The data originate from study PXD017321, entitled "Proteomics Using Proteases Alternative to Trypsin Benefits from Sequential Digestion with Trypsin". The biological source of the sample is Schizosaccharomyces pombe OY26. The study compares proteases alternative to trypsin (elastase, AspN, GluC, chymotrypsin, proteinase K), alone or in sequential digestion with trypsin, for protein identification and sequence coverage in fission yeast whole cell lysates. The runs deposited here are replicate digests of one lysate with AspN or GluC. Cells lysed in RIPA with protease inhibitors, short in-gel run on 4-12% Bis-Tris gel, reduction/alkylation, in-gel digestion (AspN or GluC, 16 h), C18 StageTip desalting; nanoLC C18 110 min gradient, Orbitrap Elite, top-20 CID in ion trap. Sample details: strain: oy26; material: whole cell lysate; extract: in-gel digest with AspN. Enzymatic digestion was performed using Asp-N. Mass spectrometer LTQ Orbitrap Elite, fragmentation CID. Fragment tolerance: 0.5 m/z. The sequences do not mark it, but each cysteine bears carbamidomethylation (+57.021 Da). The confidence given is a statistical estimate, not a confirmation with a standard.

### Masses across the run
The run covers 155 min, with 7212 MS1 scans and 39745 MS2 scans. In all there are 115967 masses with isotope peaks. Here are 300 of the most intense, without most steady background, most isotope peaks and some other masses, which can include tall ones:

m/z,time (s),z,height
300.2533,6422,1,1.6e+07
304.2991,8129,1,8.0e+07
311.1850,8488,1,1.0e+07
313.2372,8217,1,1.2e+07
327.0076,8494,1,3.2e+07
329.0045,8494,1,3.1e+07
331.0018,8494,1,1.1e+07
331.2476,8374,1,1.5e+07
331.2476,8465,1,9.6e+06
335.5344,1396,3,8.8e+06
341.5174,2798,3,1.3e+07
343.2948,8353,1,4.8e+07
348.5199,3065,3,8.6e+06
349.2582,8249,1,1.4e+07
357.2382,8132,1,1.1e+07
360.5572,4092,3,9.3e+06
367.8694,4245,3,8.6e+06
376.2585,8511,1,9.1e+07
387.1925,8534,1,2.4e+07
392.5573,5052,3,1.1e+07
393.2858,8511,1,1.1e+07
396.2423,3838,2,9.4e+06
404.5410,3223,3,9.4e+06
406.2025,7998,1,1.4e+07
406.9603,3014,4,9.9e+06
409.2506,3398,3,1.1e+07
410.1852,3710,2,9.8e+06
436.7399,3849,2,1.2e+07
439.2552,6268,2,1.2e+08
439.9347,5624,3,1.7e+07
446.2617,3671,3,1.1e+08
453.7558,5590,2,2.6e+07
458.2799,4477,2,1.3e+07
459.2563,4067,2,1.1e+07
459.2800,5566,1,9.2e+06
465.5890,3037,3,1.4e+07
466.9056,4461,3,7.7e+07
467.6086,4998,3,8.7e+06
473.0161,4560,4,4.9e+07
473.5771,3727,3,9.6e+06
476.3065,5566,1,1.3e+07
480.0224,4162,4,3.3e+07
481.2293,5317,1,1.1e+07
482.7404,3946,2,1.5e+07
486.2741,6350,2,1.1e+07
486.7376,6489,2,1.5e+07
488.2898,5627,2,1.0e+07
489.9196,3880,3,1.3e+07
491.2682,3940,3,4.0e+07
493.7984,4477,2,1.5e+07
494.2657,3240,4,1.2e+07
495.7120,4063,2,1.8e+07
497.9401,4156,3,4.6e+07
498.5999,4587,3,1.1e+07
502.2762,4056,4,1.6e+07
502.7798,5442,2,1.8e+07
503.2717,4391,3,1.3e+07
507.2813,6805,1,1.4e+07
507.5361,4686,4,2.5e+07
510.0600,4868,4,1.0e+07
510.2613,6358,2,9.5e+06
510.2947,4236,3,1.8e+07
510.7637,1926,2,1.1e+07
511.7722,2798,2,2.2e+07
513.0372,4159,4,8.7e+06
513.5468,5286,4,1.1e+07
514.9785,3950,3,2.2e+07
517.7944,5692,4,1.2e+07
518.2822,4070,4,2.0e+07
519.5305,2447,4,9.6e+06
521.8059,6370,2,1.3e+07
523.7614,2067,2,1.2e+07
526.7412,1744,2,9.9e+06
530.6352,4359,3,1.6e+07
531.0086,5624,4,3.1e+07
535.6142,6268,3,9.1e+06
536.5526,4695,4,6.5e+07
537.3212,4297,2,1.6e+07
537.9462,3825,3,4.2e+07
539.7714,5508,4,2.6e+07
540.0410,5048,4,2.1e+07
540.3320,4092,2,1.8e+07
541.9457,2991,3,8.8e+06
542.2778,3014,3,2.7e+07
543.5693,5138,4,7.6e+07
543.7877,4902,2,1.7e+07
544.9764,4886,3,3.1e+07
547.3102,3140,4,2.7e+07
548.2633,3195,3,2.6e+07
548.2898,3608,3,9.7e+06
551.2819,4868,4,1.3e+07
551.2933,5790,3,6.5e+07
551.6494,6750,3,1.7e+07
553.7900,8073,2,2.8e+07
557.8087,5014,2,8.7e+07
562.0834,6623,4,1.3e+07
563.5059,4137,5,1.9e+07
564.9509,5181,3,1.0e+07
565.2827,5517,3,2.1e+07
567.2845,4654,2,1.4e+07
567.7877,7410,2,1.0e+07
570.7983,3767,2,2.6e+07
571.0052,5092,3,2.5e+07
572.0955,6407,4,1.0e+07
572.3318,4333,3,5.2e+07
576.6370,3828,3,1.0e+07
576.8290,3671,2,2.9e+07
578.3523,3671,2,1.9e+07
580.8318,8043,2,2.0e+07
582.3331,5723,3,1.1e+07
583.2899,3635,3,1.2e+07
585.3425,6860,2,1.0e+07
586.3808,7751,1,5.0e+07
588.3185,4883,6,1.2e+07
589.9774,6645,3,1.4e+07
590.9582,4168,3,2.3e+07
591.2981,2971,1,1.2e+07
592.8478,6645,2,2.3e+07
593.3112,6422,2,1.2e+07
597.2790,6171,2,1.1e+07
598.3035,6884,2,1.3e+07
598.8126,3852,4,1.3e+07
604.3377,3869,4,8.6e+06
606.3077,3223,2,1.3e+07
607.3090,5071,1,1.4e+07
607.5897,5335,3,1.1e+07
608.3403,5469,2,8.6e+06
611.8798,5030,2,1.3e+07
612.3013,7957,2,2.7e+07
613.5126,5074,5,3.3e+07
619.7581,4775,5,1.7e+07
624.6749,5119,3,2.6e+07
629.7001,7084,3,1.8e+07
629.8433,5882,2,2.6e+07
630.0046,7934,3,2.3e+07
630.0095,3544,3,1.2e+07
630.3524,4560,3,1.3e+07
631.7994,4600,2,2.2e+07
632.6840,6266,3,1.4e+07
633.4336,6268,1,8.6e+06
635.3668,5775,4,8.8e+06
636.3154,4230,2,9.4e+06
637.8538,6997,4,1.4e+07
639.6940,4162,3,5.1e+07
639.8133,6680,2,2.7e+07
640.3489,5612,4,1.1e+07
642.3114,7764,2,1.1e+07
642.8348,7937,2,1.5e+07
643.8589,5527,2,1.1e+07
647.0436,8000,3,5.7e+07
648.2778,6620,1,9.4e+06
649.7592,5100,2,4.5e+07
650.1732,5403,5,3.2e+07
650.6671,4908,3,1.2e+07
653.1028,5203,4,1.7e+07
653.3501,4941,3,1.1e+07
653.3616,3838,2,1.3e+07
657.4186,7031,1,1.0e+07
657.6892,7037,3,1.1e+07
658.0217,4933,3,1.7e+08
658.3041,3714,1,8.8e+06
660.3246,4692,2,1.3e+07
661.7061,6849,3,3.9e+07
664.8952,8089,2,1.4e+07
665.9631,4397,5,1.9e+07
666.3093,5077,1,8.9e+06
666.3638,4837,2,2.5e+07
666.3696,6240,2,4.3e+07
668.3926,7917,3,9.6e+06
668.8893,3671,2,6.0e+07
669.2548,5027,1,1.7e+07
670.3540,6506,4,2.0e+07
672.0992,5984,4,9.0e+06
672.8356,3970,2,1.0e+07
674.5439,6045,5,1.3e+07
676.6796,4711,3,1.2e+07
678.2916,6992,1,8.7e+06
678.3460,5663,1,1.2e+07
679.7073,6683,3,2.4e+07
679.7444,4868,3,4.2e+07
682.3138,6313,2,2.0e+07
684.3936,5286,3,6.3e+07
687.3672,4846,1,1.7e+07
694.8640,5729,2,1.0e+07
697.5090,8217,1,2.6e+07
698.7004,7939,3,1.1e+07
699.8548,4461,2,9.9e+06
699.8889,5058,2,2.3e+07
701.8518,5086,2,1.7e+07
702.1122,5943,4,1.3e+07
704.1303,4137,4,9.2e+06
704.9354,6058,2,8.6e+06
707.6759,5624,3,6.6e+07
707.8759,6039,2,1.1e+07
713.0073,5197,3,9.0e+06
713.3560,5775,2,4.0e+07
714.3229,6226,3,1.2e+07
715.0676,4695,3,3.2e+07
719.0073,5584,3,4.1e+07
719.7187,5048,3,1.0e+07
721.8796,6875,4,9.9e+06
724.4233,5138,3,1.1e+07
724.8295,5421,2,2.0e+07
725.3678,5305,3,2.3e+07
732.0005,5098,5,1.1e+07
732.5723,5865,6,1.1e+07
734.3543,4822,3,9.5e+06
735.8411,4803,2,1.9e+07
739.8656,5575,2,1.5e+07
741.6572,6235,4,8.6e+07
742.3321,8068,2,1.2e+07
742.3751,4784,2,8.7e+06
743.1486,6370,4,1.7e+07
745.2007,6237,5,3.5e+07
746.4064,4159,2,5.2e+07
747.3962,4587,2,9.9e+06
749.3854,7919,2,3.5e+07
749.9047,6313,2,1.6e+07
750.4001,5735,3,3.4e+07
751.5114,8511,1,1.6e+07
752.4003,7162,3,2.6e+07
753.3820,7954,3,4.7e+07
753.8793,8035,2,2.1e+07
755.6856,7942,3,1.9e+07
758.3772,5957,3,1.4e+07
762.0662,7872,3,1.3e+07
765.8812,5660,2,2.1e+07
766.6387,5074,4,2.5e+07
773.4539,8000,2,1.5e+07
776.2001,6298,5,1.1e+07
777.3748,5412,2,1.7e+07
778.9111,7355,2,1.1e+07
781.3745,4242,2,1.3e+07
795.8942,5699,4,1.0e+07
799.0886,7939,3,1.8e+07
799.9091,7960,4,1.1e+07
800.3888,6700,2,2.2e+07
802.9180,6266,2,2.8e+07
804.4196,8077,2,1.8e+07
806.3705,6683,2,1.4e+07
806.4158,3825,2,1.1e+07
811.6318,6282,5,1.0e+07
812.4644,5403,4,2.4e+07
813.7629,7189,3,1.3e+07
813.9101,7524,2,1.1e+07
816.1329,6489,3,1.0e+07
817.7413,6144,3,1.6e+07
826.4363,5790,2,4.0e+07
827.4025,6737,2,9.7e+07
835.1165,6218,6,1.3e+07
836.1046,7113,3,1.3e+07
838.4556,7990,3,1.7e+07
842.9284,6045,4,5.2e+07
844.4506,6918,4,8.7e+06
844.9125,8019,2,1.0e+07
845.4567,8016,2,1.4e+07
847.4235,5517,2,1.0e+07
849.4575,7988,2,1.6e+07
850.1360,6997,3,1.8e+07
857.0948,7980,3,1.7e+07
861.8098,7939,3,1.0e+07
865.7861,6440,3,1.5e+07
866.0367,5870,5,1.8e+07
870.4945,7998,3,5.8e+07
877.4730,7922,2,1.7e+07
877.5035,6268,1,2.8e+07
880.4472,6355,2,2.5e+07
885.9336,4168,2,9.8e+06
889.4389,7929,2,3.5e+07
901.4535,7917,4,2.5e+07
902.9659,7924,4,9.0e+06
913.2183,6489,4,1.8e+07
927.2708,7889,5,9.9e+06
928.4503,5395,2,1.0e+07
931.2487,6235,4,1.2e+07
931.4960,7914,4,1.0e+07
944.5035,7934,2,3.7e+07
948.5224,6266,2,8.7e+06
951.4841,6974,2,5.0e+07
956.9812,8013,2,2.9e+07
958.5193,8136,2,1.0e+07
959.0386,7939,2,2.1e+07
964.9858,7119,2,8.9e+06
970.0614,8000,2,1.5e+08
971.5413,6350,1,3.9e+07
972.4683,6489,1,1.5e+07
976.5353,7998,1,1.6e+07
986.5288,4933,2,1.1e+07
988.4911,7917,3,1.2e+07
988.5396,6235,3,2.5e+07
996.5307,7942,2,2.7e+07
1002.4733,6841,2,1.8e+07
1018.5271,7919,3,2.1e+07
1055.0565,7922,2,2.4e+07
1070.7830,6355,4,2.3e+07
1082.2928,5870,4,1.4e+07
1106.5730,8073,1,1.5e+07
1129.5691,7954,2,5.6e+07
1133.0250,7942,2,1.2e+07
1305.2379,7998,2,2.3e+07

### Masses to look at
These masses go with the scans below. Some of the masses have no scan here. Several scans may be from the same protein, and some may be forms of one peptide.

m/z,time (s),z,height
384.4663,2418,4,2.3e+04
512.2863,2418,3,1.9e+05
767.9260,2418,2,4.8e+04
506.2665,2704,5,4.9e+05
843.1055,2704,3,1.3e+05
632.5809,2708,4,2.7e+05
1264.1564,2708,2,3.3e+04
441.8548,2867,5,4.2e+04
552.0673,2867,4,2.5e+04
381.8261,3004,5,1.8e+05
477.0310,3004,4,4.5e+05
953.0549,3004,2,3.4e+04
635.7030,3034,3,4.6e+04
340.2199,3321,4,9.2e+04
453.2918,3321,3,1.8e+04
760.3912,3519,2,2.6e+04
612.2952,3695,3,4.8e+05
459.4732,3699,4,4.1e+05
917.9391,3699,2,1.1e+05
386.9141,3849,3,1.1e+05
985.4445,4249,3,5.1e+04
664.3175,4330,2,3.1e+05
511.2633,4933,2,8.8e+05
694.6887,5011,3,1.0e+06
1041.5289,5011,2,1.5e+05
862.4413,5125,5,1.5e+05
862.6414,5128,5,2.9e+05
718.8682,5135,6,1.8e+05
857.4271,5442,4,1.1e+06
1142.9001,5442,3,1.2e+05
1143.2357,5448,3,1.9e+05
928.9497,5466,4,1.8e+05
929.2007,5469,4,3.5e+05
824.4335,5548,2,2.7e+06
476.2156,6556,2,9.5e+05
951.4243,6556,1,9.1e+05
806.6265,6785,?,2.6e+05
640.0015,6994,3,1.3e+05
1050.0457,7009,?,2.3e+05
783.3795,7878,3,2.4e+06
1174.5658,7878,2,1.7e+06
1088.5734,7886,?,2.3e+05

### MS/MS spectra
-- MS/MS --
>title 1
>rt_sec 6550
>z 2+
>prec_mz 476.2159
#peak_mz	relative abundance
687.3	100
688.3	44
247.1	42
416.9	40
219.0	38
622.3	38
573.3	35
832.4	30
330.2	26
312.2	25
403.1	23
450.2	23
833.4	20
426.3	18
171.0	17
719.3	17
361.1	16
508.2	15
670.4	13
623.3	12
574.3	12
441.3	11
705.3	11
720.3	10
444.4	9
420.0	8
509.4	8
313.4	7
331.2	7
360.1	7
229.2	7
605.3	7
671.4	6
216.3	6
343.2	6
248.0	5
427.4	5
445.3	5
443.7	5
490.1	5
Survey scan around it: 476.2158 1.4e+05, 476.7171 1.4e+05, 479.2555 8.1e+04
Best match: DMNFNPLT - good
From: Aconitate hydratase, mitochondrial (SPAC24C9.06c, O13966)
Annotation: 330.2 is y3; 444.4 is y4; 705.3 is y6; 247.1 is b2; 361.1 is b3; 508.2 is b4; 622.3 is b5; 719.3 is b6; 832.4 is b7; 312.2 is y3-H2O; 426.3 is y4-H2O; 229.2 is b2-H2O; 343.2 is b3-H2O; 490.1 is b4-H2O; 605.3 is b5-NH3; 219.0 is a2; 427.4 is y4-H2O 13C; 623.3 is b5 13C; 833.4 is b7 13C

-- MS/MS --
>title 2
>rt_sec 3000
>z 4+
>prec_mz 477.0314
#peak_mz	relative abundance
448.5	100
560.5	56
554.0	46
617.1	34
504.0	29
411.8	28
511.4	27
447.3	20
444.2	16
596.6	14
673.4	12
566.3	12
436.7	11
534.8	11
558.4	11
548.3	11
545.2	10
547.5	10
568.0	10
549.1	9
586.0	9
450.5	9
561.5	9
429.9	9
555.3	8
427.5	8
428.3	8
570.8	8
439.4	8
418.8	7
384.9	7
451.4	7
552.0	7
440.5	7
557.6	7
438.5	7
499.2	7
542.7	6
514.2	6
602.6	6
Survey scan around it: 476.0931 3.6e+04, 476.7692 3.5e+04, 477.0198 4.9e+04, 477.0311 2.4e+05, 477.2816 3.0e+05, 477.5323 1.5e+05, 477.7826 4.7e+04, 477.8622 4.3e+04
Best match: DMKGLKILIKAKGKCTT - firm
From: Aconitate hydratase, mitochondrial (SPAC24C9.06c, O13966)
Annotation: 566.3 is y5; 504.0 is y9^2; 560.5 is y10^2; 617.1 is y11^2; 554.0 is y15^3; 545.2 is b5; 673.4 is b6; 450.5 is b8^2; 570.8 is b10^2; 447.3 is y8^2 or b12^3

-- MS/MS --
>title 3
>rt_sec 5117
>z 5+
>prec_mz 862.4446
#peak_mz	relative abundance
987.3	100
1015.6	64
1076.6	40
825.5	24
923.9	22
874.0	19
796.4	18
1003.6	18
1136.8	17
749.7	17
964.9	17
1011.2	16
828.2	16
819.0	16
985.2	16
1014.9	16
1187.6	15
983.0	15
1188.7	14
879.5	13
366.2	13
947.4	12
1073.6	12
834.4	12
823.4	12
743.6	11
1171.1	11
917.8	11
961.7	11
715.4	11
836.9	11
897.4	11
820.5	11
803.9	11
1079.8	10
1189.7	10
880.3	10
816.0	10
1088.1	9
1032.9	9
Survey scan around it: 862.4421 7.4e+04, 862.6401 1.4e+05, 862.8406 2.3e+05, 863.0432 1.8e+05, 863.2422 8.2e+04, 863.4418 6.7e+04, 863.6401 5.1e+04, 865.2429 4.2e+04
Best match: DHISAAGPWLKYRGHLQNISNNYMIGAINAENGEANKLK - good
From: Aconitate hydratase, mitochondrial (SPAC24C9.06c, O13966)
Annotation: 1073.6 is y10; 1187.6 is y11; 1032.9 is y19^2; 366.2 is b3; 1079.8 is b19^2; 1003.6 is b27^3; 1171.1 is b21-H2O^2; 1188.7 is y11 13C

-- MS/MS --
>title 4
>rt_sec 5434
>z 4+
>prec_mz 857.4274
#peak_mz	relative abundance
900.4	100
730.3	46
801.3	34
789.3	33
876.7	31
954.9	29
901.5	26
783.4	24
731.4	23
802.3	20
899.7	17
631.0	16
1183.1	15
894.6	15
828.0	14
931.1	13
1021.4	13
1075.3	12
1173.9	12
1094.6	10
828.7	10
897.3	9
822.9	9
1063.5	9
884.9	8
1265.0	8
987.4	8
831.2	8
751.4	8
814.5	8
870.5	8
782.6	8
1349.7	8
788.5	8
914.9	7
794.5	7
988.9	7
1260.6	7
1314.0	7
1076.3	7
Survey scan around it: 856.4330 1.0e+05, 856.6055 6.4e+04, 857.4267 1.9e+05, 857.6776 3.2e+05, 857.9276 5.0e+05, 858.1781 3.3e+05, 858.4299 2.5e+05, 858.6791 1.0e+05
Best match: DFKFEPPTGAGLPSKGYDPGSNTYVAPSSVNVK - good
From: Aconitate hydratase, mitochondrial (SPAC24C9.06c, O13966)
Annotation: 730.3 is y7; 801.3 is y8; 900.4 is y9; 1063.5 is y10; 897.3 is b17^2; 954.9 is b18^2; 1314.0 is b25^2; 783.4 is y8-H2O; 899.7 is y17^2 or b26^3; 1075.3 is b21^2 or y21-H2O^2; 731.4 is y7 13C; 802.3 is y8 13C; 901.5 is y9 13C

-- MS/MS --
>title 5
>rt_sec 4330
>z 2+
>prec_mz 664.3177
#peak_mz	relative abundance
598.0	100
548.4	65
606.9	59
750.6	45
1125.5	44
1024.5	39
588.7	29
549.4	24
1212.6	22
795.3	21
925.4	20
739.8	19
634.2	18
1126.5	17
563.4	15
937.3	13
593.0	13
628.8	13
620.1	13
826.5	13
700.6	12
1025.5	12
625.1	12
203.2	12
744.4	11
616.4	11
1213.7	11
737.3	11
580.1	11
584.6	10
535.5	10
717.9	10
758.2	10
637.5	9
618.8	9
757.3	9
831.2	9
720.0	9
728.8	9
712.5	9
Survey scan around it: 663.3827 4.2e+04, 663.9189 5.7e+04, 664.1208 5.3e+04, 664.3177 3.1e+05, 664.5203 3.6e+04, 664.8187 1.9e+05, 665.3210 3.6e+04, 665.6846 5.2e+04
Best match: DANPATHAFVTSP - fair or ADNPATHAFVTSP - speculative
The order of two neighbouring residues is in doubt.
From: Aconitate hydratase, mitochondrial (SPAC24C9.06c, O13966), if the peptide is right
Annotation for the first candidate: 203.2 is y2; 925.4 is b9; 1024.5 is b10; 1125.5 is b11; 563.4 is b11^2; 598.0 is y12-H2O^2 or b12-H2O^2; 606.9 is y12^2 or b12^2; 1212.6 is y12 or b12; 1025.5 is b10 13C; 1126.5 is b11 13C

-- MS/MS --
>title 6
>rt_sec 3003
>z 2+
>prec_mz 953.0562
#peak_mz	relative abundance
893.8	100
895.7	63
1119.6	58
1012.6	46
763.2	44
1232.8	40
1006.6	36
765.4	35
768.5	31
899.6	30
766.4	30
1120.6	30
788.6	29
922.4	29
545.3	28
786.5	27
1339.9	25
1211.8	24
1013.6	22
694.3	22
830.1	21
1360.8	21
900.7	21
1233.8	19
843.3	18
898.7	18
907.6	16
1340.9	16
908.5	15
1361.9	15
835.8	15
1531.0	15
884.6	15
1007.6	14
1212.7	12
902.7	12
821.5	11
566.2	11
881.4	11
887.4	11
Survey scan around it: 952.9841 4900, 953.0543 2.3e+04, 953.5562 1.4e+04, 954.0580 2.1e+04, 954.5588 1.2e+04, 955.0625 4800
Best match: DMKGLKILIKAKGKCTT - firm
From: Aconitate hydratase, mitochondrial (SPAC24C9.06c, O13966)
Annotation: 566.2 is y5; 694.3 is y6; 765.4 is y7; 1006.6 is y9; 1119.6 is y10; 1232.8 is y11; 1360.8 is y12; 1531.0 is y14; 830.1 is y15^2; 895.7 is y16^2; 545.3 is b5; 786.5 is b7; 899.6 is b8; 1012.6 is b9; 1211.8 is b11; 1339.9 is b12; 763.2 is b14^2; 893.8 is b16^2; 768.5 is b7-H2O; 900.7 is b8 13C; 1007.6 is y9 13C; 1013.6 is b9 13C; 1120.6 is y10 13C; 1212.7 is b11 13C; 1233.8 is y11 13C; 1340.9 is b12 13C; 1361.9 is y12 13C

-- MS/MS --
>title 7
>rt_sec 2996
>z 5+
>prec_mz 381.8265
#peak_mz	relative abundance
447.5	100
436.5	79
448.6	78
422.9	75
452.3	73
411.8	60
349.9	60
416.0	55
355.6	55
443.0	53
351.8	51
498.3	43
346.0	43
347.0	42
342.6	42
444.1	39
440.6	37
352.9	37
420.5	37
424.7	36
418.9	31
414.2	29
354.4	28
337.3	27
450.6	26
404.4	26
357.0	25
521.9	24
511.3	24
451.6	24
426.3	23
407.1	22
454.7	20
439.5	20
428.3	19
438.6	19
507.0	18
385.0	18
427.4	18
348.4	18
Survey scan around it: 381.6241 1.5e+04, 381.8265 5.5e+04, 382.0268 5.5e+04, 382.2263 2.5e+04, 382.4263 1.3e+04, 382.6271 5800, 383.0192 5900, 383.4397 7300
Best match: DMKGLKILIKAKGKCTT - good
From: Aconitate hydratase, mitochondrial (SPAC24C9.06c, O13966)
Annotation: 450.6 is b8^2; 507.0 is b9^2; 447.5 is y8^2 or b12^3

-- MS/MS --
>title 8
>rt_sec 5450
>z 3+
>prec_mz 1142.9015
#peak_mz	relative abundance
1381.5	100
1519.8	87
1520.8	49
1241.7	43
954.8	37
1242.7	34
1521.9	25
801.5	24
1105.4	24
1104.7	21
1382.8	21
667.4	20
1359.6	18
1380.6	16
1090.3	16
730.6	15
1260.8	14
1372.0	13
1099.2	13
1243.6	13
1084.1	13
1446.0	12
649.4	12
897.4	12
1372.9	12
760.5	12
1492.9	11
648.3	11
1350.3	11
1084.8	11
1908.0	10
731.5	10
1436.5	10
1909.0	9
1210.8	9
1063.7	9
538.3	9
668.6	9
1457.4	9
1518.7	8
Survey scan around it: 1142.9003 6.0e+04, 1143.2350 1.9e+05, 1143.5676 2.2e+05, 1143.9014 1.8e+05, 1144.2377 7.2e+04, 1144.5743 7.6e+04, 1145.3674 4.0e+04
Same neutral mass as scan 4, in a different charge state and at about the same time. The peaks in common include that scan's b17^2, b18^2, y7, y8 and y10.
Best match: DFKFEPPTGAGLPSKGYDPGSNTYVAPSSVNVK - good
From: Aconitate hydratase, mitochondrial (SPAC24C9.06c, O13966)
Annotation: 730.6 is y7; 801.5 is y8; 1063.7 is y10; 1519.8 is y15; 760.5 is y15^2; 1084.1 is y21^2; 1380.6 is y28^2; 1518.7 is y30^2; 1104.7 is y32^3; 538.3 is b4; 667.4 is b5; 897.4 is b17^2; 1908.0 is b18; 954.8 is b18^2; 1372.0 is y28-H2O^2; 1436.5 is y29-H2O^2; 649.4 is b5-H2O; 1260.8 is b12 or y12-H2O; 1520.8 is y15 13C; 1909.0 is b18 13C

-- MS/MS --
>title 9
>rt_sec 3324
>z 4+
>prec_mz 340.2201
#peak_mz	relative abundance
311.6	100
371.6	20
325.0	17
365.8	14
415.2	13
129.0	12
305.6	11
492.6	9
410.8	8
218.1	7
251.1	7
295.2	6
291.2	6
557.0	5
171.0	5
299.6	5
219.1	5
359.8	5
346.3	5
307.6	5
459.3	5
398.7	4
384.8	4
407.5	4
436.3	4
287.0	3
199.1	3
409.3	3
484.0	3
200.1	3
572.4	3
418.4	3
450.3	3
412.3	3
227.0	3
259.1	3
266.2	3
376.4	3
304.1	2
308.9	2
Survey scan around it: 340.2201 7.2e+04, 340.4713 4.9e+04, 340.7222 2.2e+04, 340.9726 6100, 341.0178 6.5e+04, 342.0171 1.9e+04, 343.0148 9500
Relative to scan 6, the neutral mass is about 547.25 Da lighter. Moved by the same mass: scan 6's y7 to 218.1 (y2 here), y9 to 459.3 (y4 here), y10 to 572.4 (y5 here).
Best match: DMKGLKILIKAK - firm
From: Aconitate hydratase, mitochondrial (SPAC24C9.06c, O13966)
Annotation: 218.1 is y2; 346.3 is y3; 459.3 is y4; 572.4 is y5; 492.6 is y9^2; 371.6 is y10^3; 129.0 is y1-H2O; 415.2 is b4-NH3 or y11^3

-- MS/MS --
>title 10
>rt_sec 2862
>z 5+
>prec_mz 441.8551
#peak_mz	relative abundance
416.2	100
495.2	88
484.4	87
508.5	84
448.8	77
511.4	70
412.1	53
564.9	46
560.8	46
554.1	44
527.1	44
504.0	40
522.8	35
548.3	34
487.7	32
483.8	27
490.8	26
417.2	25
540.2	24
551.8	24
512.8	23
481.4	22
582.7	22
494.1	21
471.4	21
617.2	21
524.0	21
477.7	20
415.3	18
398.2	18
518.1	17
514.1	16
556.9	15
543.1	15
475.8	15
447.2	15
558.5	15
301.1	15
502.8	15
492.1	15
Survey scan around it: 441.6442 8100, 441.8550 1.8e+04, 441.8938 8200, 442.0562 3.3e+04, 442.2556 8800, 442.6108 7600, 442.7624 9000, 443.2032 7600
Best match: DGKDMKGLKILIKAKGKCTT - firm
From: Aconitate hydratase, mitochondrial (SPAC24C9.06c, O13966)
Annotation: 560.8 is y10^2; 617.2 is y11^2; 301.1 is b3; 416.2 is b4; 398.2 is b4-H2O; 417.2 is b4 13C

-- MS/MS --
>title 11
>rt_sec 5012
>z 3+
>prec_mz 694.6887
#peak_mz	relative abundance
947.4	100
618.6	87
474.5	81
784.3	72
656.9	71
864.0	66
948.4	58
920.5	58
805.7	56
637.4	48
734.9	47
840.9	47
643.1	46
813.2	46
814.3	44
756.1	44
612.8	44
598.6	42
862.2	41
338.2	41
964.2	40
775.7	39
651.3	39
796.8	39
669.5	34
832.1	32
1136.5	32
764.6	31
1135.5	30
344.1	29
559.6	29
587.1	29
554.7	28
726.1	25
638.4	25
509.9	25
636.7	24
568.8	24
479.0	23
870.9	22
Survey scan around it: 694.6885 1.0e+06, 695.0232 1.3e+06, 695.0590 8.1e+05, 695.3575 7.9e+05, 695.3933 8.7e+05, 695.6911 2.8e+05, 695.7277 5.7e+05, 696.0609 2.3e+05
Best match: DQLTGEYKTVPNVAIDYR - good
From: Aconitate hydratase, mitochondrial (SPAC24C9.06c, O13966)
Annotation: 338.2 is y2; 637.4 is y5; 947.4 is y8; 784.3 is y13^2; 813.2 is y14^2; 1135.5 is b10; 568.8 is b10^2; 509.9 is b9-H2O^2; 559.6 is b10-H2O^2 or b10-NH3^2; 948.4 is y8 13C

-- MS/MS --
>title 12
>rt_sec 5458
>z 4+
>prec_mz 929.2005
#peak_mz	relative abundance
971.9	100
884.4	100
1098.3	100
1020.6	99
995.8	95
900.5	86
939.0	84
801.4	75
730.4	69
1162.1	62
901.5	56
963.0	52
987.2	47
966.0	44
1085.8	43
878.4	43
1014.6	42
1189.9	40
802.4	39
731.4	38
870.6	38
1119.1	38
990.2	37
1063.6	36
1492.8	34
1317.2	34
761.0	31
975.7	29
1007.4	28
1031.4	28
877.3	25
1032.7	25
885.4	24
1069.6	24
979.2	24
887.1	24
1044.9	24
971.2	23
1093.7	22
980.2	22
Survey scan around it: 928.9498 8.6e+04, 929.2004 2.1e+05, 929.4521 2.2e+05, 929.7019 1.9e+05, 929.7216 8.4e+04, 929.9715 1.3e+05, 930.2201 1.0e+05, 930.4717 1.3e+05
Best match: DGNDFKFEPPTGAGLPSKGYDPGSNTYVAPSSVNVK at M+1 - tentative
From: Aconitate hydratase, mitochondrial (SPAC24C9.06c, O13966), if the peptide is right
Annotation: 730.4 is y7; 801.4 is y8; 900.5 is y9; 1063.6 is y10; 884.4 is b26^3; 1031.4 is b20-H2O^2 or b20-NH3^2; 731.4 is y7 13C; 802.4 is y8 13C; 901.5 is y9 13C

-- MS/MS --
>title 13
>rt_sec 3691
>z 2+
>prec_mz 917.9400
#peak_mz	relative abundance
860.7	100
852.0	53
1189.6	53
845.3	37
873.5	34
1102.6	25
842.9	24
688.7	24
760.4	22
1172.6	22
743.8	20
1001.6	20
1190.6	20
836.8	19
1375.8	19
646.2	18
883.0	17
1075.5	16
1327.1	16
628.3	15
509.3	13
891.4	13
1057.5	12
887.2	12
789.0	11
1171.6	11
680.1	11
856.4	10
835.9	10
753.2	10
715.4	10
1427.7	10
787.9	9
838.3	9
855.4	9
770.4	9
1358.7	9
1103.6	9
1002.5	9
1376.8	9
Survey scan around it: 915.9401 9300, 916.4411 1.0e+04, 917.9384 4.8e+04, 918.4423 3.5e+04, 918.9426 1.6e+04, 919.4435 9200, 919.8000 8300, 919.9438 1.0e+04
Best match: DGSAEWSTKLNHTFNK - firm
From: Aconitate hydratase, mitochondrial (SPAC24C9.06c, O13966)
Annotation: 509.3 is y4; 760.4 is y6; 873.5 is y7; 1001.6 is y8; 1102.6 is y9; 1189.6 is y10; 1375.8 is y11; 860.7 is y15^2; 646.2 is b6; 1075.5 is b10; 1427.7 is b13; 845.3 is b15^2; 855.4 is y7-H2O; 856.4 is y7-NH3; 715.4 is b7-H2O; 1057.5 is b10-H2O; 628.3 is y5-H2O or b6-H2O; 1171.6 is y10-H2O or b11-H2O; 1172.6 is y10-NH3 or b11-NH3; 1002.5 is y8 13C; 1103.6 is y9 13C; 1190.6 is y10 13C; 1376.8 is y11 13C

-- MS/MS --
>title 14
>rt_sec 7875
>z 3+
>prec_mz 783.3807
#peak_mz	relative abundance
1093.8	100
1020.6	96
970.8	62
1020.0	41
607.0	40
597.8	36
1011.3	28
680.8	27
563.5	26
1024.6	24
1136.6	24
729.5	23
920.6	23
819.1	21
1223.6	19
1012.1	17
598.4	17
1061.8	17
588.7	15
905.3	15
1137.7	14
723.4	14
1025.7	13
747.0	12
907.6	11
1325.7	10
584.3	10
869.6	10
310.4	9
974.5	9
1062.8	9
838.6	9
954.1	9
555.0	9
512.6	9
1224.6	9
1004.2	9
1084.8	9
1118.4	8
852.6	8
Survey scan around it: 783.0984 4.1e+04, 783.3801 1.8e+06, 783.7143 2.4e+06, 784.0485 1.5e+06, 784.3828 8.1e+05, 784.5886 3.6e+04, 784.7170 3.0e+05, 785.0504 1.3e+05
Best match: DANPATHAFVTSPDIVTAMVFSG - good
From: Aconitate hydratase, mitochondrial (SPAC24C9.06c, O13966)
Annotation: 310.4 is y3; 1136.6 is y11; 1223.6 is y12; 512.6 is b10^2; 563.5 is b11^2; 607.0 is b12^2; 819.1 is b16^2; 869.6 is b17^2; 905.3 is b18^2; 970.8 is b19^2; 1020.0 is b20^2; 1093.8 is b21^2; 597.8 is b12-H2O^2; 1011.3 is b20-H2O^2; 1084.8 is b21-H2O^2; 1024.6 is b10 or y20^2; 1137.7 is y11 13C; 1224.6 is y12 13C

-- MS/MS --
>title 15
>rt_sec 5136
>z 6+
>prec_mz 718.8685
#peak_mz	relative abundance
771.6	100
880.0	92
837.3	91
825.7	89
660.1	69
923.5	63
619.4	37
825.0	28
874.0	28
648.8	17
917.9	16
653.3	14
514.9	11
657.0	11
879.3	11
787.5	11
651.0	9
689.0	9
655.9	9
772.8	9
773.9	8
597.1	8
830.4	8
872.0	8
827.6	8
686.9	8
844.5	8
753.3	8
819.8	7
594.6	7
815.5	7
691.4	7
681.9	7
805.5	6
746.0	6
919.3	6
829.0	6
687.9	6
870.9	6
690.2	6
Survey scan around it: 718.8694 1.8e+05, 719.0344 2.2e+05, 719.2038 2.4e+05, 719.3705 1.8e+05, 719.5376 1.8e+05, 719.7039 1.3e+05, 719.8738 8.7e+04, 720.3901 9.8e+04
Best match: DHISAAGPWLKYRGHLQNISNNYMIGAINAENGEANKLK - good
From: Aconitate hydratase, mitochondrial (SPAC24C9.06c, O13966)
Annotation: 651.0 is y12^2; 771.6 is y15^2; 689.0 is y19^3; 923.5 is b24^3

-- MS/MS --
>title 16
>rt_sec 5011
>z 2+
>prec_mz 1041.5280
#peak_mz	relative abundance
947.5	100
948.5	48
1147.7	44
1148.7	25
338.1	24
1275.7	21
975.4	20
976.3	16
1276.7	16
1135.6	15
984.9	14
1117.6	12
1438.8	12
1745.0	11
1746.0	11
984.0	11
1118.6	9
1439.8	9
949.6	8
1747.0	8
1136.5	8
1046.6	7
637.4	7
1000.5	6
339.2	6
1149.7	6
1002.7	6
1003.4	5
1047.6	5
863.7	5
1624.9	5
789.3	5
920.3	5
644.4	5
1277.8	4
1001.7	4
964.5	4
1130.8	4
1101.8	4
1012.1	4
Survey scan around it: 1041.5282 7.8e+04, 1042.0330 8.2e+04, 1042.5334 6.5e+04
Same neutral mass as scan 11, at another charge and at about the same time. Recurring here: scan 11's b10, y2, y5 and y8.
Best match: DQLTGEYKTVPNVAIDYR - firm
From: Aconitate hydratase, mitochondrial (SPAC24C9.06c, O13966)
Annotation: 338.1 is y2; 637.4 is y5; 947.5 is y8; 1046.6 is y9; 1147.7 is y10; 1275.7 is y11; 1438.8 is y12; 1624.9 is y14; 863.7 is y15^2; 920.3 is y16^2; 984.0 is y17^2; 644.4 is b6; 1135.6 is b10; 1745.0 is b16; 789.3 is b7-H2O; 1117.6 is b10-H2O; 948.5 is y8 13C; 1047.6 is y9 13C; 1118.6 is b10-H2O 13C; 1136.5 is b10 13C; 1148.7 is y10 13C; 1276.7 is y11 13C; 1439.8 is y12 13C; 1746.0 is b16 13C

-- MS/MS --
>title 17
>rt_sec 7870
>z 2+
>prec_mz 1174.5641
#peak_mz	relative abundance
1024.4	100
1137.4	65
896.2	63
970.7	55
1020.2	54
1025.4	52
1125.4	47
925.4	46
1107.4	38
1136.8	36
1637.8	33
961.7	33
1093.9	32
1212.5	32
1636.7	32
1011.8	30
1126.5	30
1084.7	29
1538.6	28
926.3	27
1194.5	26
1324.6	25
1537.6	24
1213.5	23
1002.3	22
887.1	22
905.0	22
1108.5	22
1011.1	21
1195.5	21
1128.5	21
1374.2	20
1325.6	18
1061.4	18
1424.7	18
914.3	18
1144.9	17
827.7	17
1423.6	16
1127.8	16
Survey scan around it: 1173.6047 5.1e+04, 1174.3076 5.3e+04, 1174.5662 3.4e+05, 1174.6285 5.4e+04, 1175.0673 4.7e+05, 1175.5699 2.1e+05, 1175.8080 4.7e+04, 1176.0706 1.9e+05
The same neutral mass as scan 14, in a different charge state and at about the same time. Recurring here: scan 14's b18^2, b19^2 and b20^2.
Best match: DANPATHAFVTSPDIVTAMVFSG - firm
From: Aconitate hydratase, mitochondrial (SPAC24C9.06c, O13966)
Annotation: 1324.6 is y13; 1423.6 is y14; 925.4 is b9; 1024.4 is b10; 1125.4 is b11; 1212.5 is b12; 1424.7 is b14; 1537.6 is b15; 1636.7 is b16; 905.0 is b18^2; 970.7 is b19^2; 1020.2 is b20^2; 1107.4 is b11-H2O; 1194.5 is b12-H2O; 926.3 is b9 13C; 1025.4 is b10 13C; 1108.5 is b11-H2O 13C; 1126.5 is b11 13C; 1213.5 is b12 13C; 1325.6 is y13 13C; 1538.6 is b15 13C; 1637.8 is b16 13C

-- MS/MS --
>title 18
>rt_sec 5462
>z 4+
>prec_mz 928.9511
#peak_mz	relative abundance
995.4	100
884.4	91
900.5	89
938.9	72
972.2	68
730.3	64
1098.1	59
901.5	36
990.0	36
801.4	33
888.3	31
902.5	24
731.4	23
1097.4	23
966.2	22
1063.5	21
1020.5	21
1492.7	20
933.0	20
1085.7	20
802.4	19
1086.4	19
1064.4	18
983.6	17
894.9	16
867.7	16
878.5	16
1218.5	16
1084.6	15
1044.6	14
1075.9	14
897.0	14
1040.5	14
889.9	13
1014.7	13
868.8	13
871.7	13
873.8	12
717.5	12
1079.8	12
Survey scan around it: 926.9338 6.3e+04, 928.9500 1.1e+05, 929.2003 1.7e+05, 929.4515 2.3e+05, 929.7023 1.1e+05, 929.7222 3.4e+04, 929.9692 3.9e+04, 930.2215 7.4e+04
Against scan 8, the neutral mass is about 286.09 Da heavier. The peaks in common include scan 8's y7, y8 and y10. Moved by the same mass, divided by the ion's charge: scan 8's b17^2 to 1040.5 (b20^2 here), b18^2 to 1097.4 (b21^2 here).
Best match: DGNDFKFEPPTGAGLPSKGYDPGSNTYVAPSSVNVK - good
From: Aconitate hydratase, mitochondrial (SPAC24C9.06c, O13966)
Annotation: 730.3 is y7; 801.4 is y8; 900.5 is y9; 1063.5 is y10; 717.5 is b14^2; 1040.5 is b20^2; 1097.4 is b21^2; 1218.5 is b24^2; 884.4 is b26^3; 995.4 is b29^3; 1085.7 is b32^3; 731.4 is y7 13C; 802.4 is y8 13C; 901.5 is y9 13C

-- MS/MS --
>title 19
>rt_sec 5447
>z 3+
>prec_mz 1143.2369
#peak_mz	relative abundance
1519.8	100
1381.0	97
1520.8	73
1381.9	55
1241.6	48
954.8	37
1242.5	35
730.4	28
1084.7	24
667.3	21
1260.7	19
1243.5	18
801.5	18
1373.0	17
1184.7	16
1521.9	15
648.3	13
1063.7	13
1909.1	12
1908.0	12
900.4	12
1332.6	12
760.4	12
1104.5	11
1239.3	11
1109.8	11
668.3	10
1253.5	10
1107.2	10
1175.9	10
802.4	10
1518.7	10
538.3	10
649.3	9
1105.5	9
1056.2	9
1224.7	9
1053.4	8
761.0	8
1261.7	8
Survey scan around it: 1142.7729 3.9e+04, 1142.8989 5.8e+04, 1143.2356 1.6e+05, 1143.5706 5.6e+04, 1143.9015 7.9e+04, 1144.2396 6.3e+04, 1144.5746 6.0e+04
Best match: DFKFEPPTGAGLPSKGYDPGSNTYVAPSSVNVK at M+1 - good
From: Aconitate hydratase, mitochondrial (SPAC24C9.06c, O13966)
Annotation: 730.4 is y7; 801.5 is y8; 900.4 is y9; 1063.7 is y10; 1519.8 is y15; 760.4 is y15^2; 1332.6 is y27^2; 1381.0 is y28^2; 1518.7 is y30^2; 1104.5 is y32^3; 538.3 is b4; 667.3 is b5; 1260.7 is b12; 1908.0 is b18; 954.8 is b18^2; 668.3 is b5 13C; 802.4 is y8 13C; 1261.7 is b12 13C; 1520.8 is y15 13C; 1909.1 is b18 13C

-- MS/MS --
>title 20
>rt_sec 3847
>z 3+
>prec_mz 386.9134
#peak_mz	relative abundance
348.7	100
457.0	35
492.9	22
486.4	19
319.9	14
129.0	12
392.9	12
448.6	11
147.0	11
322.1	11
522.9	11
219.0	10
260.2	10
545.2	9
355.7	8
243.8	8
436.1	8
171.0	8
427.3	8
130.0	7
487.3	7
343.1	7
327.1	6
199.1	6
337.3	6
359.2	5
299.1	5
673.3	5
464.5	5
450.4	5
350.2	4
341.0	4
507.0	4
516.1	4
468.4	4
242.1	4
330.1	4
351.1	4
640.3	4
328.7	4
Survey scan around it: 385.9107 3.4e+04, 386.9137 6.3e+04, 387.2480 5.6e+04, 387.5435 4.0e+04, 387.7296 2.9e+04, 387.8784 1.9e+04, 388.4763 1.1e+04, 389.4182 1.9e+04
Against scan 9, this peptide measures about 199.13 Da lighter. Shifted by that mass, divided by the ion's charge: that scan's y3 to 147.0 (y1 here), y4 to 260.2 (y2 here), y9^2 to 392.9 (y7^2 here).
Best match: DMKGLKILIK - firm
From: Aconitate hydratase, mitochondrial (SPAC24C9.06c, O13966)
Annotation: 147.0 is y1; 260.2 is y2; 486.4 is y4; 243.8 is y4^2; 392.9 is y7^2; 457.0 is y8^2; 348.7 is y9^3; 545.2 is b5; 673.3 is b6; 337.3 is b6^2; 450.4 is b8^2; 507.0 is b9^2; 129.0 is y1-H2O; 242.1 is y2-H2O; 468.4 is y4-H2O; 219.0 is a2; 487.3 is y4 13C

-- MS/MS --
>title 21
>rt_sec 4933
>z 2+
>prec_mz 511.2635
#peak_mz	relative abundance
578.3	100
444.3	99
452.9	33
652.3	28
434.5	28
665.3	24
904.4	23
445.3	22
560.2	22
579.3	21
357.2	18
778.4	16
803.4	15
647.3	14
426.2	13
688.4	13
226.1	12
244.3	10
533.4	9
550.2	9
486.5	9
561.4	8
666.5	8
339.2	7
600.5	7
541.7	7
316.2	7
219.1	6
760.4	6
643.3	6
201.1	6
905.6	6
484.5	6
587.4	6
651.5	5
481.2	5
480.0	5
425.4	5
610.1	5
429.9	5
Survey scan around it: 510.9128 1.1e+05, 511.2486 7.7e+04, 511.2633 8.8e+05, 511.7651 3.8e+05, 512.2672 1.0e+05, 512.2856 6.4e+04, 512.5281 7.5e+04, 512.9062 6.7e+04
Best match: DKISPFDTV - firm
From: Aconitate hydratase, mitochondrial (SPAC24C9.06c, O13966)
Annotation: 219.1 is y2; 481.2 is y4; 578.3 is y5; 665.3 is y6; 778.4 is y7; 244.3 is b2; 357.2 is b3; 444.3 is b4; 688.4 is b6; 803.4 is b7; 904.4 is b8; 452.9 is b8^2; 201.1 is y2-H2O; 316.2 is y3-H2O; 560.2 is y5-H2O; 647.3 is y6-H2O; 760.4 is y7-H2O; 226.1 is b2-H2O; 339.2 is b3-H2O; 426.2 is b4-H2O; 445.3 is b4 13C; 561.4 is y5-H2O 13C; 579.3 is y5 13C; 666.5 is y6 13C; 905.6 is b8 13C

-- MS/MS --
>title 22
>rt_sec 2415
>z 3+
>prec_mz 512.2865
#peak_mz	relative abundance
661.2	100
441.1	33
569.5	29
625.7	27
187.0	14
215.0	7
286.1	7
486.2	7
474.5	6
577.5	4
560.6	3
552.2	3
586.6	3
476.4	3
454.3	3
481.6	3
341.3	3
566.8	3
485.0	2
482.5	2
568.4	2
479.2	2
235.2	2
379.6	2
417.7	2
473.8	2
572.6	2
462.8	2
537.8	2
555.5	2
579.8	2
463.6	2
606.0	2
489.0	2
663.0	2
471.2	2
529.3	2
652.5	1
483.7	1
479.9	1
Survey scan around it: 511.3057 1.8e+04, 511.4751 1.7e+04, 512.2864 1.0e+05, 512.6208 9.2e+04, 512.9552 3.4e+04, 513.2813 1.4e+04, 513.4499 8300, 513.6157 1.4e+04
Best match: DVAIDPHSKRLQR - firm
From: Aconitate hydratase, mitochondrial (SPAC24C9.06c, O13966)
Annotation: 625.7 is y10^2; 661.2 is y11^2; 441.1 is y11^3; 215.0 is b2; 187.0 is a2

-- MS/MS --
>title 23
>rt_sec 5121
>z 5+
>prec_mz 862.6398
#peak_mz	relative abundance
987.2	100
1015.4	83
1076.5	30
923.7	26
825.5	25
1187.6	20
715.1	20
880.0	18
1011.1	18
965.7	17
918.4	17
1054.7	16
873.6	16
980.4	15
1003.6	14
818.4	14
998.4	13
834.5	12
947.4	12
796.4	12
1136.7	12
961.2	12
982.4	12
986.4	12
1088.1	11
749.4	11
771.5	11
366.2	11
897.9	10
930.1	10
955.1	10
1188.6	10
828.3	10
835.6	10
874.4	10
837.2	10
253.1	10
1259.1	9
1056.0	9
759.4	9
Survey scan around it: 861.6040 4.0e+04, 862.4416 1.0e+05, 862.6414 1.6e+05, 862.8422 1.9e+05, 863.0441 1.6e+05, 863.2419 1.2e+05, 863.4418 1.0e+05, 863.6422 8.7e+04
Best match: DHISAAGPWLKYRGHLQNISNNYMIGAINAEN[Deamidated]GEANKLK - tentative or DHISAAGPWLKYRGHLQNISNNYMIGAINAENGEANKLK at M+1 - speculative or DHISAAGPWLKYRGHLQNISNN[Deamidated]YMIGAINAENGEANKLK - speculative or DHISAAGPWLKYRGHLQNISN[Deamidated]NYMIGAINAENGEANKLK - speculative
From: Aconitate hydratase, mitochondrial (SPAC24C9.06c, O13966), if the peptide is right
Annotation for the first candidate: 759.4 is y7; 1003.6 is y9; 1076.5 is y20^2; 1088.1 is y29^3; 253.1 is b2; 366.2 is b3; 749.4 is b8; 825.5 is b22^3; 961.2 is b25^3; 986.4 is y9-NH3

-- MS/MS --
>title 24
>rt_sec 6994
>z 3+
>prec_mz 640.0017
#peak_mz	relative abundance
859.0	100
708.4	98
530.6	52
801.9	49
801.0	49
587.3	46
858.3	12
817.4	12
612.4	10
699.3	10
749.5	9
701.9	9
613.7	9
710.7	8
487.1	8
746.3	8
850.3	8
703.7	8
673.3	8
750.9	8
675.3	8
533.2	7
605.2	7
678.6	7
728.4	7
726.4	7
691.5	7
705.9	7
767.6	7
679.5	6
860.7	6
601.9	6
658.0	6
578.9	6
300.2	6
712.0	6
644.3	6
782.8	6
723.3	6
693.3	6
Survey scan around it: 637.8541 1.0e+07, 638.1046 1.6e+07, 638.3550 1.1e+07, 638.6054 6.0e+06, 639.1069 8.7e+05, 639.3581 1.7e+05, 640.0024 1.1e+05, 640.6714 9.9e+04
Best match: DSDWELISLRNELSKL - good
From: Actin cytoskeleton-regulatory complex protein end3 (end3, Q9USZ7)
Annotation: 487.1 is y8^2; 587.3 is y10^2; 708.4 is y12^2; 801.0 is y13^2; 858.3 is y14^2; 746.3 is b6; 530.6 is y9^2 or b9^2; 699.3 is y12-NH3^2 or y12-H2O^2

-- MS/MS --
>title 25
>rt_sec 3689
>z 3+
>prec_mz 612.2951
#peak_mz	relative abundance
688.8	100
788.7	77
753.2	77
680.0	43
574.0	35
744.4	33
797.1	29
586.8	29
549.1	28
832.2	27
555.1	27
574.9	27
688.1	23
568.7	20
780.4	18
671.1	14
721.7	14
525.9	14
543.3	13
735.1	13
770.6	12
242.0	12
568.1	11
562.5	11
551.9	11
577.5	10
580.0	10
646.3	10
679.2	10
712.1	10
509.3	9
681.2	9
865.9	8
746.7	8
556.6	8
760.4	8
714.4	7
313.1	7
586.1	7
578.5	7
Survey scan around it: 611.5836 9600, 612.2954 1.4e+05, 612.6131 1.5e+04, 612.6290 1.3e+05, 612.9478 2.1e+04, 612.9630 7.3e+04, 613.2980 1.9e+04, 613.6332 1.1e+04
Best match: DGSAEWSTKLNHTFNK - firm
From: Aconitate hydratase, mitochondrial (SPAC24C9.06c, O13966)
Annotation: 509.3 is y4; 760.4 is y6; 551.9 is y9^2; 688.8 is y11^2; 753.2 is y12^2; 788.7 is y13^2; 832.2 is y14^2; 555.1 is y14^3; 574.0 is y15^3; 714.4 is b13^2; 242.0 is b3-H2O; 313.1 is b4-H2O; 525.9 is b14^3 or y13^3; 646.3 is y5 or b6

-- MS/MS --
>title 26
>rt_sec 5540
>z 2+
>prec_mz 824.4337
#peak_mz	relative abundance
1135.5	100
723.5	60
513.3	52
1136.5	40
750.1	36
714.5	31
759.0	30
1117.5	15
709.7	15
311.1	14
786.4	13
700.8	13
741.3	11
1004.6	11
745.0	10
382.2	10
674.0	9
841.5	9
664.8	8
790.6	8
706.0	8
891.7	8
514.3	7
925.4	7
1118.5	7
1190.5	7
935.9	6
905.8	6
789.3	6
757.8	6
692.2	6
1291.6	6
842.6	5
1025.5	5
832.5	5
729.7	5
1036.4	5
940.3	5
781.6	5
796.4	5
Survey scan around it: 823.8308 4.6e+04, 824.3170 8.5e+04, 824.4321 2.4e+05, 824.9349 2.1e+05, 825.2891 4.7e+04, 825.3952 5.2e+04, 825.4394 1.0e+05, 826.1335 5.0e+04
Against scan 16, this peptide measures about 434.19 Da lighter. Recurring here: scan 16's b10. Shifted by that mass: scan 16's y8 to 513.3 (y5 here), y11 to 841.5 (y8 here), y12 to 1004.6 (y9 here), y14 to 1190.5 (y11 here).
Best match: DQLTGEYKTVPNVAI - firm
From: Aconitate hydratase, mitochondrial (SPAC24C9.06c, O13966)
Annotation: 513.3 is y5; 841.5 is y8; 1004.6 is y9; 1190.5 is y11; 1291.6 is y12; 1036.4 is b9; 1135.5 is b10; 674.0 is b12^2; 723.5 is b13^2; 759.0 is b14^2; 757.8 is y14-H2O^2; 789.3 is b7-H2O; 1117.5 is b10-H2O; 714.5 is b13-H2O^2; 750.1 is b14-H2O^2; 514.3 is y5 13C; 842.6 is y8 13C; 1136.5 is b10 13C

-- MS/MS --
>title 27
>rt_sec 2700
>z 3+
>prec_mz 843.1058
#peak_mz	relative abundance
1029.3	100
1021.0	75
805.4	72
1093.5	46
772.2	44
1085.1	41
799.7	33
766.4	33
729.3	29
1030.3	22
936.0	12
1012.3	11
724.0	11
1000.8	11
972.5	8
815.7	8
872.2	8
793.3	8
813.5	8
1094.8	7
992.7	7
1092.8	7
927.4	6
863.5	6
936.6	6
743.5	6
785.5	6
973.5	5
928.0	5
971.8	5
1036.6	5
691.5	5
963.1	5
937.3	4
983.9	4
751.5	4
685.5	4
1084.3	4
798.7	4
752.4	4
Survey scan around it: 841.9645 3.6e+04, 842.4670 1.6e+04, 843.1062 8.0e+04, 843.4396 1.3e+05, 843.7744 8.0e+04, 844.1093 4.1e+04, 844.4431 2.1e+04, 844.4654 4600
Best match: DVKKGEKNSIVTSYNRNFTGRN - tentative
From: Aconitate hydratase, mitochondrial (SPAC24C9.06c, O13966), if the peptide is right
Annotation: 936.0 is y16^2; 1000.8 is y17^2; 1029.3 is y18^2; 1093.5 is y19^2; 729.3 is y19^3; 785.5 is b7

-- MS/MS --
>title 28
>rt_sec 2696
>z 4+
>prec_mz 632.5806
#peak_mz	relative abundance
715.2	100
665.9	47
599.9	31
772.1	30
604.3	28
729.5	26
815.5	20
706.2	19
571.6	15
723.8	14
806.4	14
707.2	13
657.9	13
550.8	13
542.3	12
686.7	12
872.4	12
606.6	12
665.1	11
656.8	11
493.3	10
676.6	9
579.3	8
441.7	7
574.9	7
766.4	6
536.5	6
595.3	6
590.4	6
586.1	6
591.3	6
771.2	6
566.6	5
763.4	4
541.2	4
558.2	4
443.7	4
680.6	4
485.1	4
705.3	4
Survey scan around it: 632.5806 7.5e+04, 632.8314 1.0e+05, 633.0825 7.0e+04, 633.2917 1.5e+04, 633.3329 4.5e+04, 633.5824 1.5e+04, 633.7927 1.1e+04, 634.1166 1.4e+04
Best match: DVKKGEKNSIVTSYNRNFTGRN - good
From: Aconitate hydratase, mitochondrial (SPAC24C9.06c, O13966)
Annotation: 571.6 is y9^2; 715.2 is y12^2; 872.4 is y15^2; 599.9 is b11^2

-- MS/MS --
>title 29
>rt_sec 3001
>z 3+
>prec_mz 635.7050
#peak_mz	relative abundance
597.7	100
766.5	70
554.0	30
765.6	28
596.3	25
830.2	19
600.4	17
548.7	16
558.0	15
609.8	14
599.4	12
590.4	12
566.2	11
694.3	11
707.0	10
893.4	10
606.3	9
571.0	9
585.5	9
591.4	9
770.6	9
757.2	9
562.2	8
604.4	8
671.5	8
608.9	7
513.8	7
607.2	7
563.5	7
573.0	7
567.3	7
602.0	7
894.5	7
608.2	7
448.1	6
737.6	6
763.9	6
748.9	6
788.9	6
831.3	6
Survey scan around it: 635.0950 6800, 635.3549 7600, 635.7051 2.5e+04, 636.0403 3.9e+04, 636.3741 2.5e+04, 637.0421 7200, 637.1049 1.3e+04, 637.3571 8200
The same neutral mass as scan 2, in a different charge state and at about the same time. Recurring here: scan 2's b10^2, y5 and y15^3.
Best match: DMKGLKILIKAKGKCTT - good
From: Aconitate hydratase, mitochondrial (SPAC24C9.06c, O13966)
Annotation: 566.2 is y5; 694.3 is y6; 893.4 is y8; 737.6 is y13^2; 830.2 is y15^2; 554.0 is y15^3; 571.0 is b10^2; 606.3 is b11^2; 596.3 is b16^3; 597.7 is y16^3 or b11-H2O^2; 894.5 is y8 13C

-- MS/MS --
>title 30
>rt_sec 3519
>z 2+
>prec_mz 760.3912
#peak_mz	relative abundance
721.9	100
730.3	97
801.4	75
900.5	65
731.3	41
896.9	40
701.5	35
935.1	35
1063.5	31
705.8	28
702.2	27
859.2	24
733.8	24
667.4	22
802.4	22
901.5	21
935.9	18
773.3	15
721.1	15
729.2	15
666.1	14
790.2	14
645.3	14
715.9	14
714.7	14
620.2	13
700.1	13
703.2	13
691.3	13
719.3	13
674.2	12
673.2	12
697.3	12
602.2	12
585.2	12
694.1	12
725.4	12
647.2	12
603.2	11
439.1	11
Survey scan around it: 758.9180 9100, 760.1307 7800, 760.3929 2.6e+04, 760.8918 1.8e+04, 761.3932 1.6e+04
Relative to scan 4, the neutral mass is about 1906.91 Da lighter. Shared peaks include that scan's y7, y8, y9 and y10.
Best match: PGSNTYVAPSSVNVK - good
From: Aconitate hydratase, mitochondrial (SPAC24C9.06c, O13966)
Annotation: 730.3 is y7; 801.4 is y8; 900.5 is y9; 1063.5 is y10; 620.2 is b6; 719.3 is b7; 790.2 is b8; 439.1 is b5-H2O; 602.2 is b6-H2O; 773.3 is b8-NH3; 691.3 is a7; 731.3 is y7 13C; 802.4 is y8 13C; 901.5 is y9 13C

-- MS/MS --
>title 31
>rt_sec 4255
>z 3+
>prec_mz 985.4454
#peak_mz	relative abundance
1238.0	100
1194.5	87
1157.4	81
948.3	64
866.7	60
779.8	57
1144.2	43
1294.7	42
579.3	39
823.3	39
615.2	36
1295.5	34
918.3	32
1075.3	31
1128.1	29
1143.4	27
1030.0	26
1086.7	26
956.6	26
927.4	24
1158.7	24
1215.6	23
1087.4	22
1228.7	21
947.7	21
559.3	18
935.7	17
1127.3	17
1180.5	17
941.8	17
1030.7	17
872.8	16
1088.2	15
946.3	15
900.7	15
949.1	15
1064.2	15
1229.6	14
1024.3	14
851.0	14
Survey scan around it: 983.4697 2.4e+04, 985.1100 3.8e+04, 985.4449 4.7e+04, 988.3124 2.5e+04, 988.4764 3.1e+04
Best match: DSYNSTNNYYSSPTMAPSTGGAKPKSDL at M+1 - good
From: Actin cytoskeleton-regulatory complex protein end3 (end3, Q9USZ7)
Annotation: 559.3 is y5; 1157.4 is y12; 579.3 is y12^2; 1228.7 is y13; 779.8 is y16^2; 823.3 is y17^2; 866.7 is y18^2; 948.3 is y19^2; 1086.7 is y21^2; 1143.4 is y22^2; 1194.5 is y23^2; 1294.7 is y25^2; 947.7 is b17^2; 956.6 is y10-NH3; 1229.6 is y13 13C

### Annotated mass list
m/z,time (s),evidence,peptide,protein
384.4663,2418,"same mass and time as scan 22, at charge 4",DVAIDPHSKRLQR,SPAC24C9.06c
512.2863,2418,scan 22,DVAIDPHSKRLQR,SPAC24C9.06c
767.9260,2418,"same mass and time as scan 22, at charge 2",DVAIDPHSKRLQR,SPAC24C9.06c
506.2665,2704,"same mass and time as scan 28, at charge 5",DVKKGEKNSIVTSYNRNFTGRN,SPAC24C9.06c
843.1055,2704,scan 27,DVKKGEKNSIVTSYNRNFTGRN (uncertain),"SPAC24C9.06c, if the peptide is right"
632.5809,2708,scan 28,DVKKGEKNSIVTSYNRNFTGRN,SPAC24C9.06c
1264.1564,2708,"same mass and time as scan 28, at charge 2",DVKKGEKNSIVTSYNRNFTGRN,SPAC24C9.06c
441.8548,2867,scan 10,DGKDMKGLKILIKAKGKCTT,SPAC24C9.06c
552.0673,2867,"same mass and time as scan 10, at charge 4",DGKDMKGLKILIKAKGKCTT,SPAC24C9.06c
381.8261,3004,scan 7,DMKGLKILIKAKGKCTT,SPAC24C9.06c
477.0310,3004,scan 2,DMKGLKILIKAKGKCTT,SPAC24C9.06c
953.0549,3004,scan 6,DMKGLKILIKAKGKCTT,SPAC24C9.06c
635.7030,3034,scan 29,DMKGLKILIKAKGKCTT,SPAC24C9.06c
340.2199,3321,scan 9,DMKGLKILIKAK,SPAC24C9.06c
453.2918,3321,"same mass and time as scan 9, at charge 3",DMKGLKILIKAK,SPAC24C9.06c
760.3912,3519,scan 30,PGSNTYVAPSSVNVK,SPAC24C9.06c
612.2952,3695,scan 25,DGSAEWSTKLNHTFNK,SPAC24C9.06c
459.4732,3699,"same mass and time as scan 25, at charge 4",DGSAEWSTKLNHTFNK,SPAC24C9.06c
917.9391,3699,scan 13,DGSAEWSTKLNHTFNK,SPAC24C9.06c
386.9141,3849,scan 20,DMKGLKILIK,SPAC24C9.06c
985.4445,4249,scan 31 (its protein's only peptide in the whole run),DSYNSTNNYYSSPTMAPSTGGAKPKSDL at M+1,end3 (rests on one peptide)
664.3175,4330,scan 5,DANPATHAFVTSP (uncertain),"SPAC24C9.06c, if the peptide is right"
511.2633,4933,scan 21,DKISPFDTV,SPAC24C9.06c
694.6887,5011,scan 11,DQLTGEYKTVPNVAIDYR,SPAC24C9.06c
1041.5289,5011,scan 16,DQLTGEYKTVPNVAIDYR,SPAC24C9.06c
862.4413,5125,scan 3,DHISAAGPWLKYRGHLQNISNNYMIGAINAENGEANKLK,SPAC24C9.06c
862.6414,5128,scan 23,DHISAAGPWLKYRGHLQNISNNYMIGAINAEN[Deamidated]GEANKLK (uncertain),"SPAC24C9.06c, if the peptide is right"
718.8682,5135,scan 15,DHISAAGPWLKYRGHLQNISNNYMIGAINAENGEANKLK,SPAC24C9.06c
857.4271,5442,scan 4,DFKFEPPTGAGLPSKGYDPGSNTYVAPSSVNVK,SPAC24C9.06c
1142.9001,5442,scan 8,DFKFEPPTGAGLPSKGYDPGSNTYVAPSSVNVK,SPAC24C9.06c
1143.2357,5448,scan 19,DFKFEPPTGAGLPSKGYDPGSNTYVAPSSVNVK at M+1,SPAC24C9.06c
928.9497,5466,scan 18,DGNDFKFEPPTGAGLPSKGYDPGSNTYVAPSSVNVK,SPAC24C9.06c
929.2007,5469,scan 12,DGNDFKFEPPTGAGLPSKGYDPGSNTYVAPSSVNVK at M+1 (uncertain),"SPAC24C9.06c, if the peptide is right"
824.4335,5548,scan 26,DQLTGEYKTVPNVAI,SPAC24C9.06c
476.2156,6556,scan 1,DMNFNPLT,SPAC24C9.06c
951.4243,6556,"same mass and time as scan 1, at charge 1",DMNFNPLT,SPAC24C9.06c
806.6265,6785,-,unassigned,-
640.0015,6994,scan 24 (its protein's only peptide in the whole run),DSDWELISLRNELSKL,end3 (rests on one peptide)
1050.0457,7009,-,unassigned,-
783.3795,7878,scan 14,DANPATHAFVTSPDIVTAMVFSG,SPAC24C9.06c
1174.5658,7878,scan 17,DANPATHAFVTSPDIVTAMVFSG,SPAC24C9.06c
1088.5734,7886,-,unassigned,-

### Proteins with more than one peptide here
- Scans 1, 2, 3, 4, 6, 7, 8, 9, 10, 11, 13, 14, 15, 16, 17, 18, 19, 20, 21, 22, 25, 26, 28, 29 and 30: 16 peptides of Aconitate hydratase, mitochondrial (SPAC24C9.06c, O13966). These scans cover residues 466-518, 525-573, 581-657, 722-730 and 752-767 of its 789 residues. Scans 5, 12, 23 and 27 may belong here too.
- Scans 24 and 31: 2 peptides of Actin cytoskeleton-regulatory complex protein end3 (end3, Q9USZ7). These scans cover residues 234-261 and 269-284 of its 375 residues.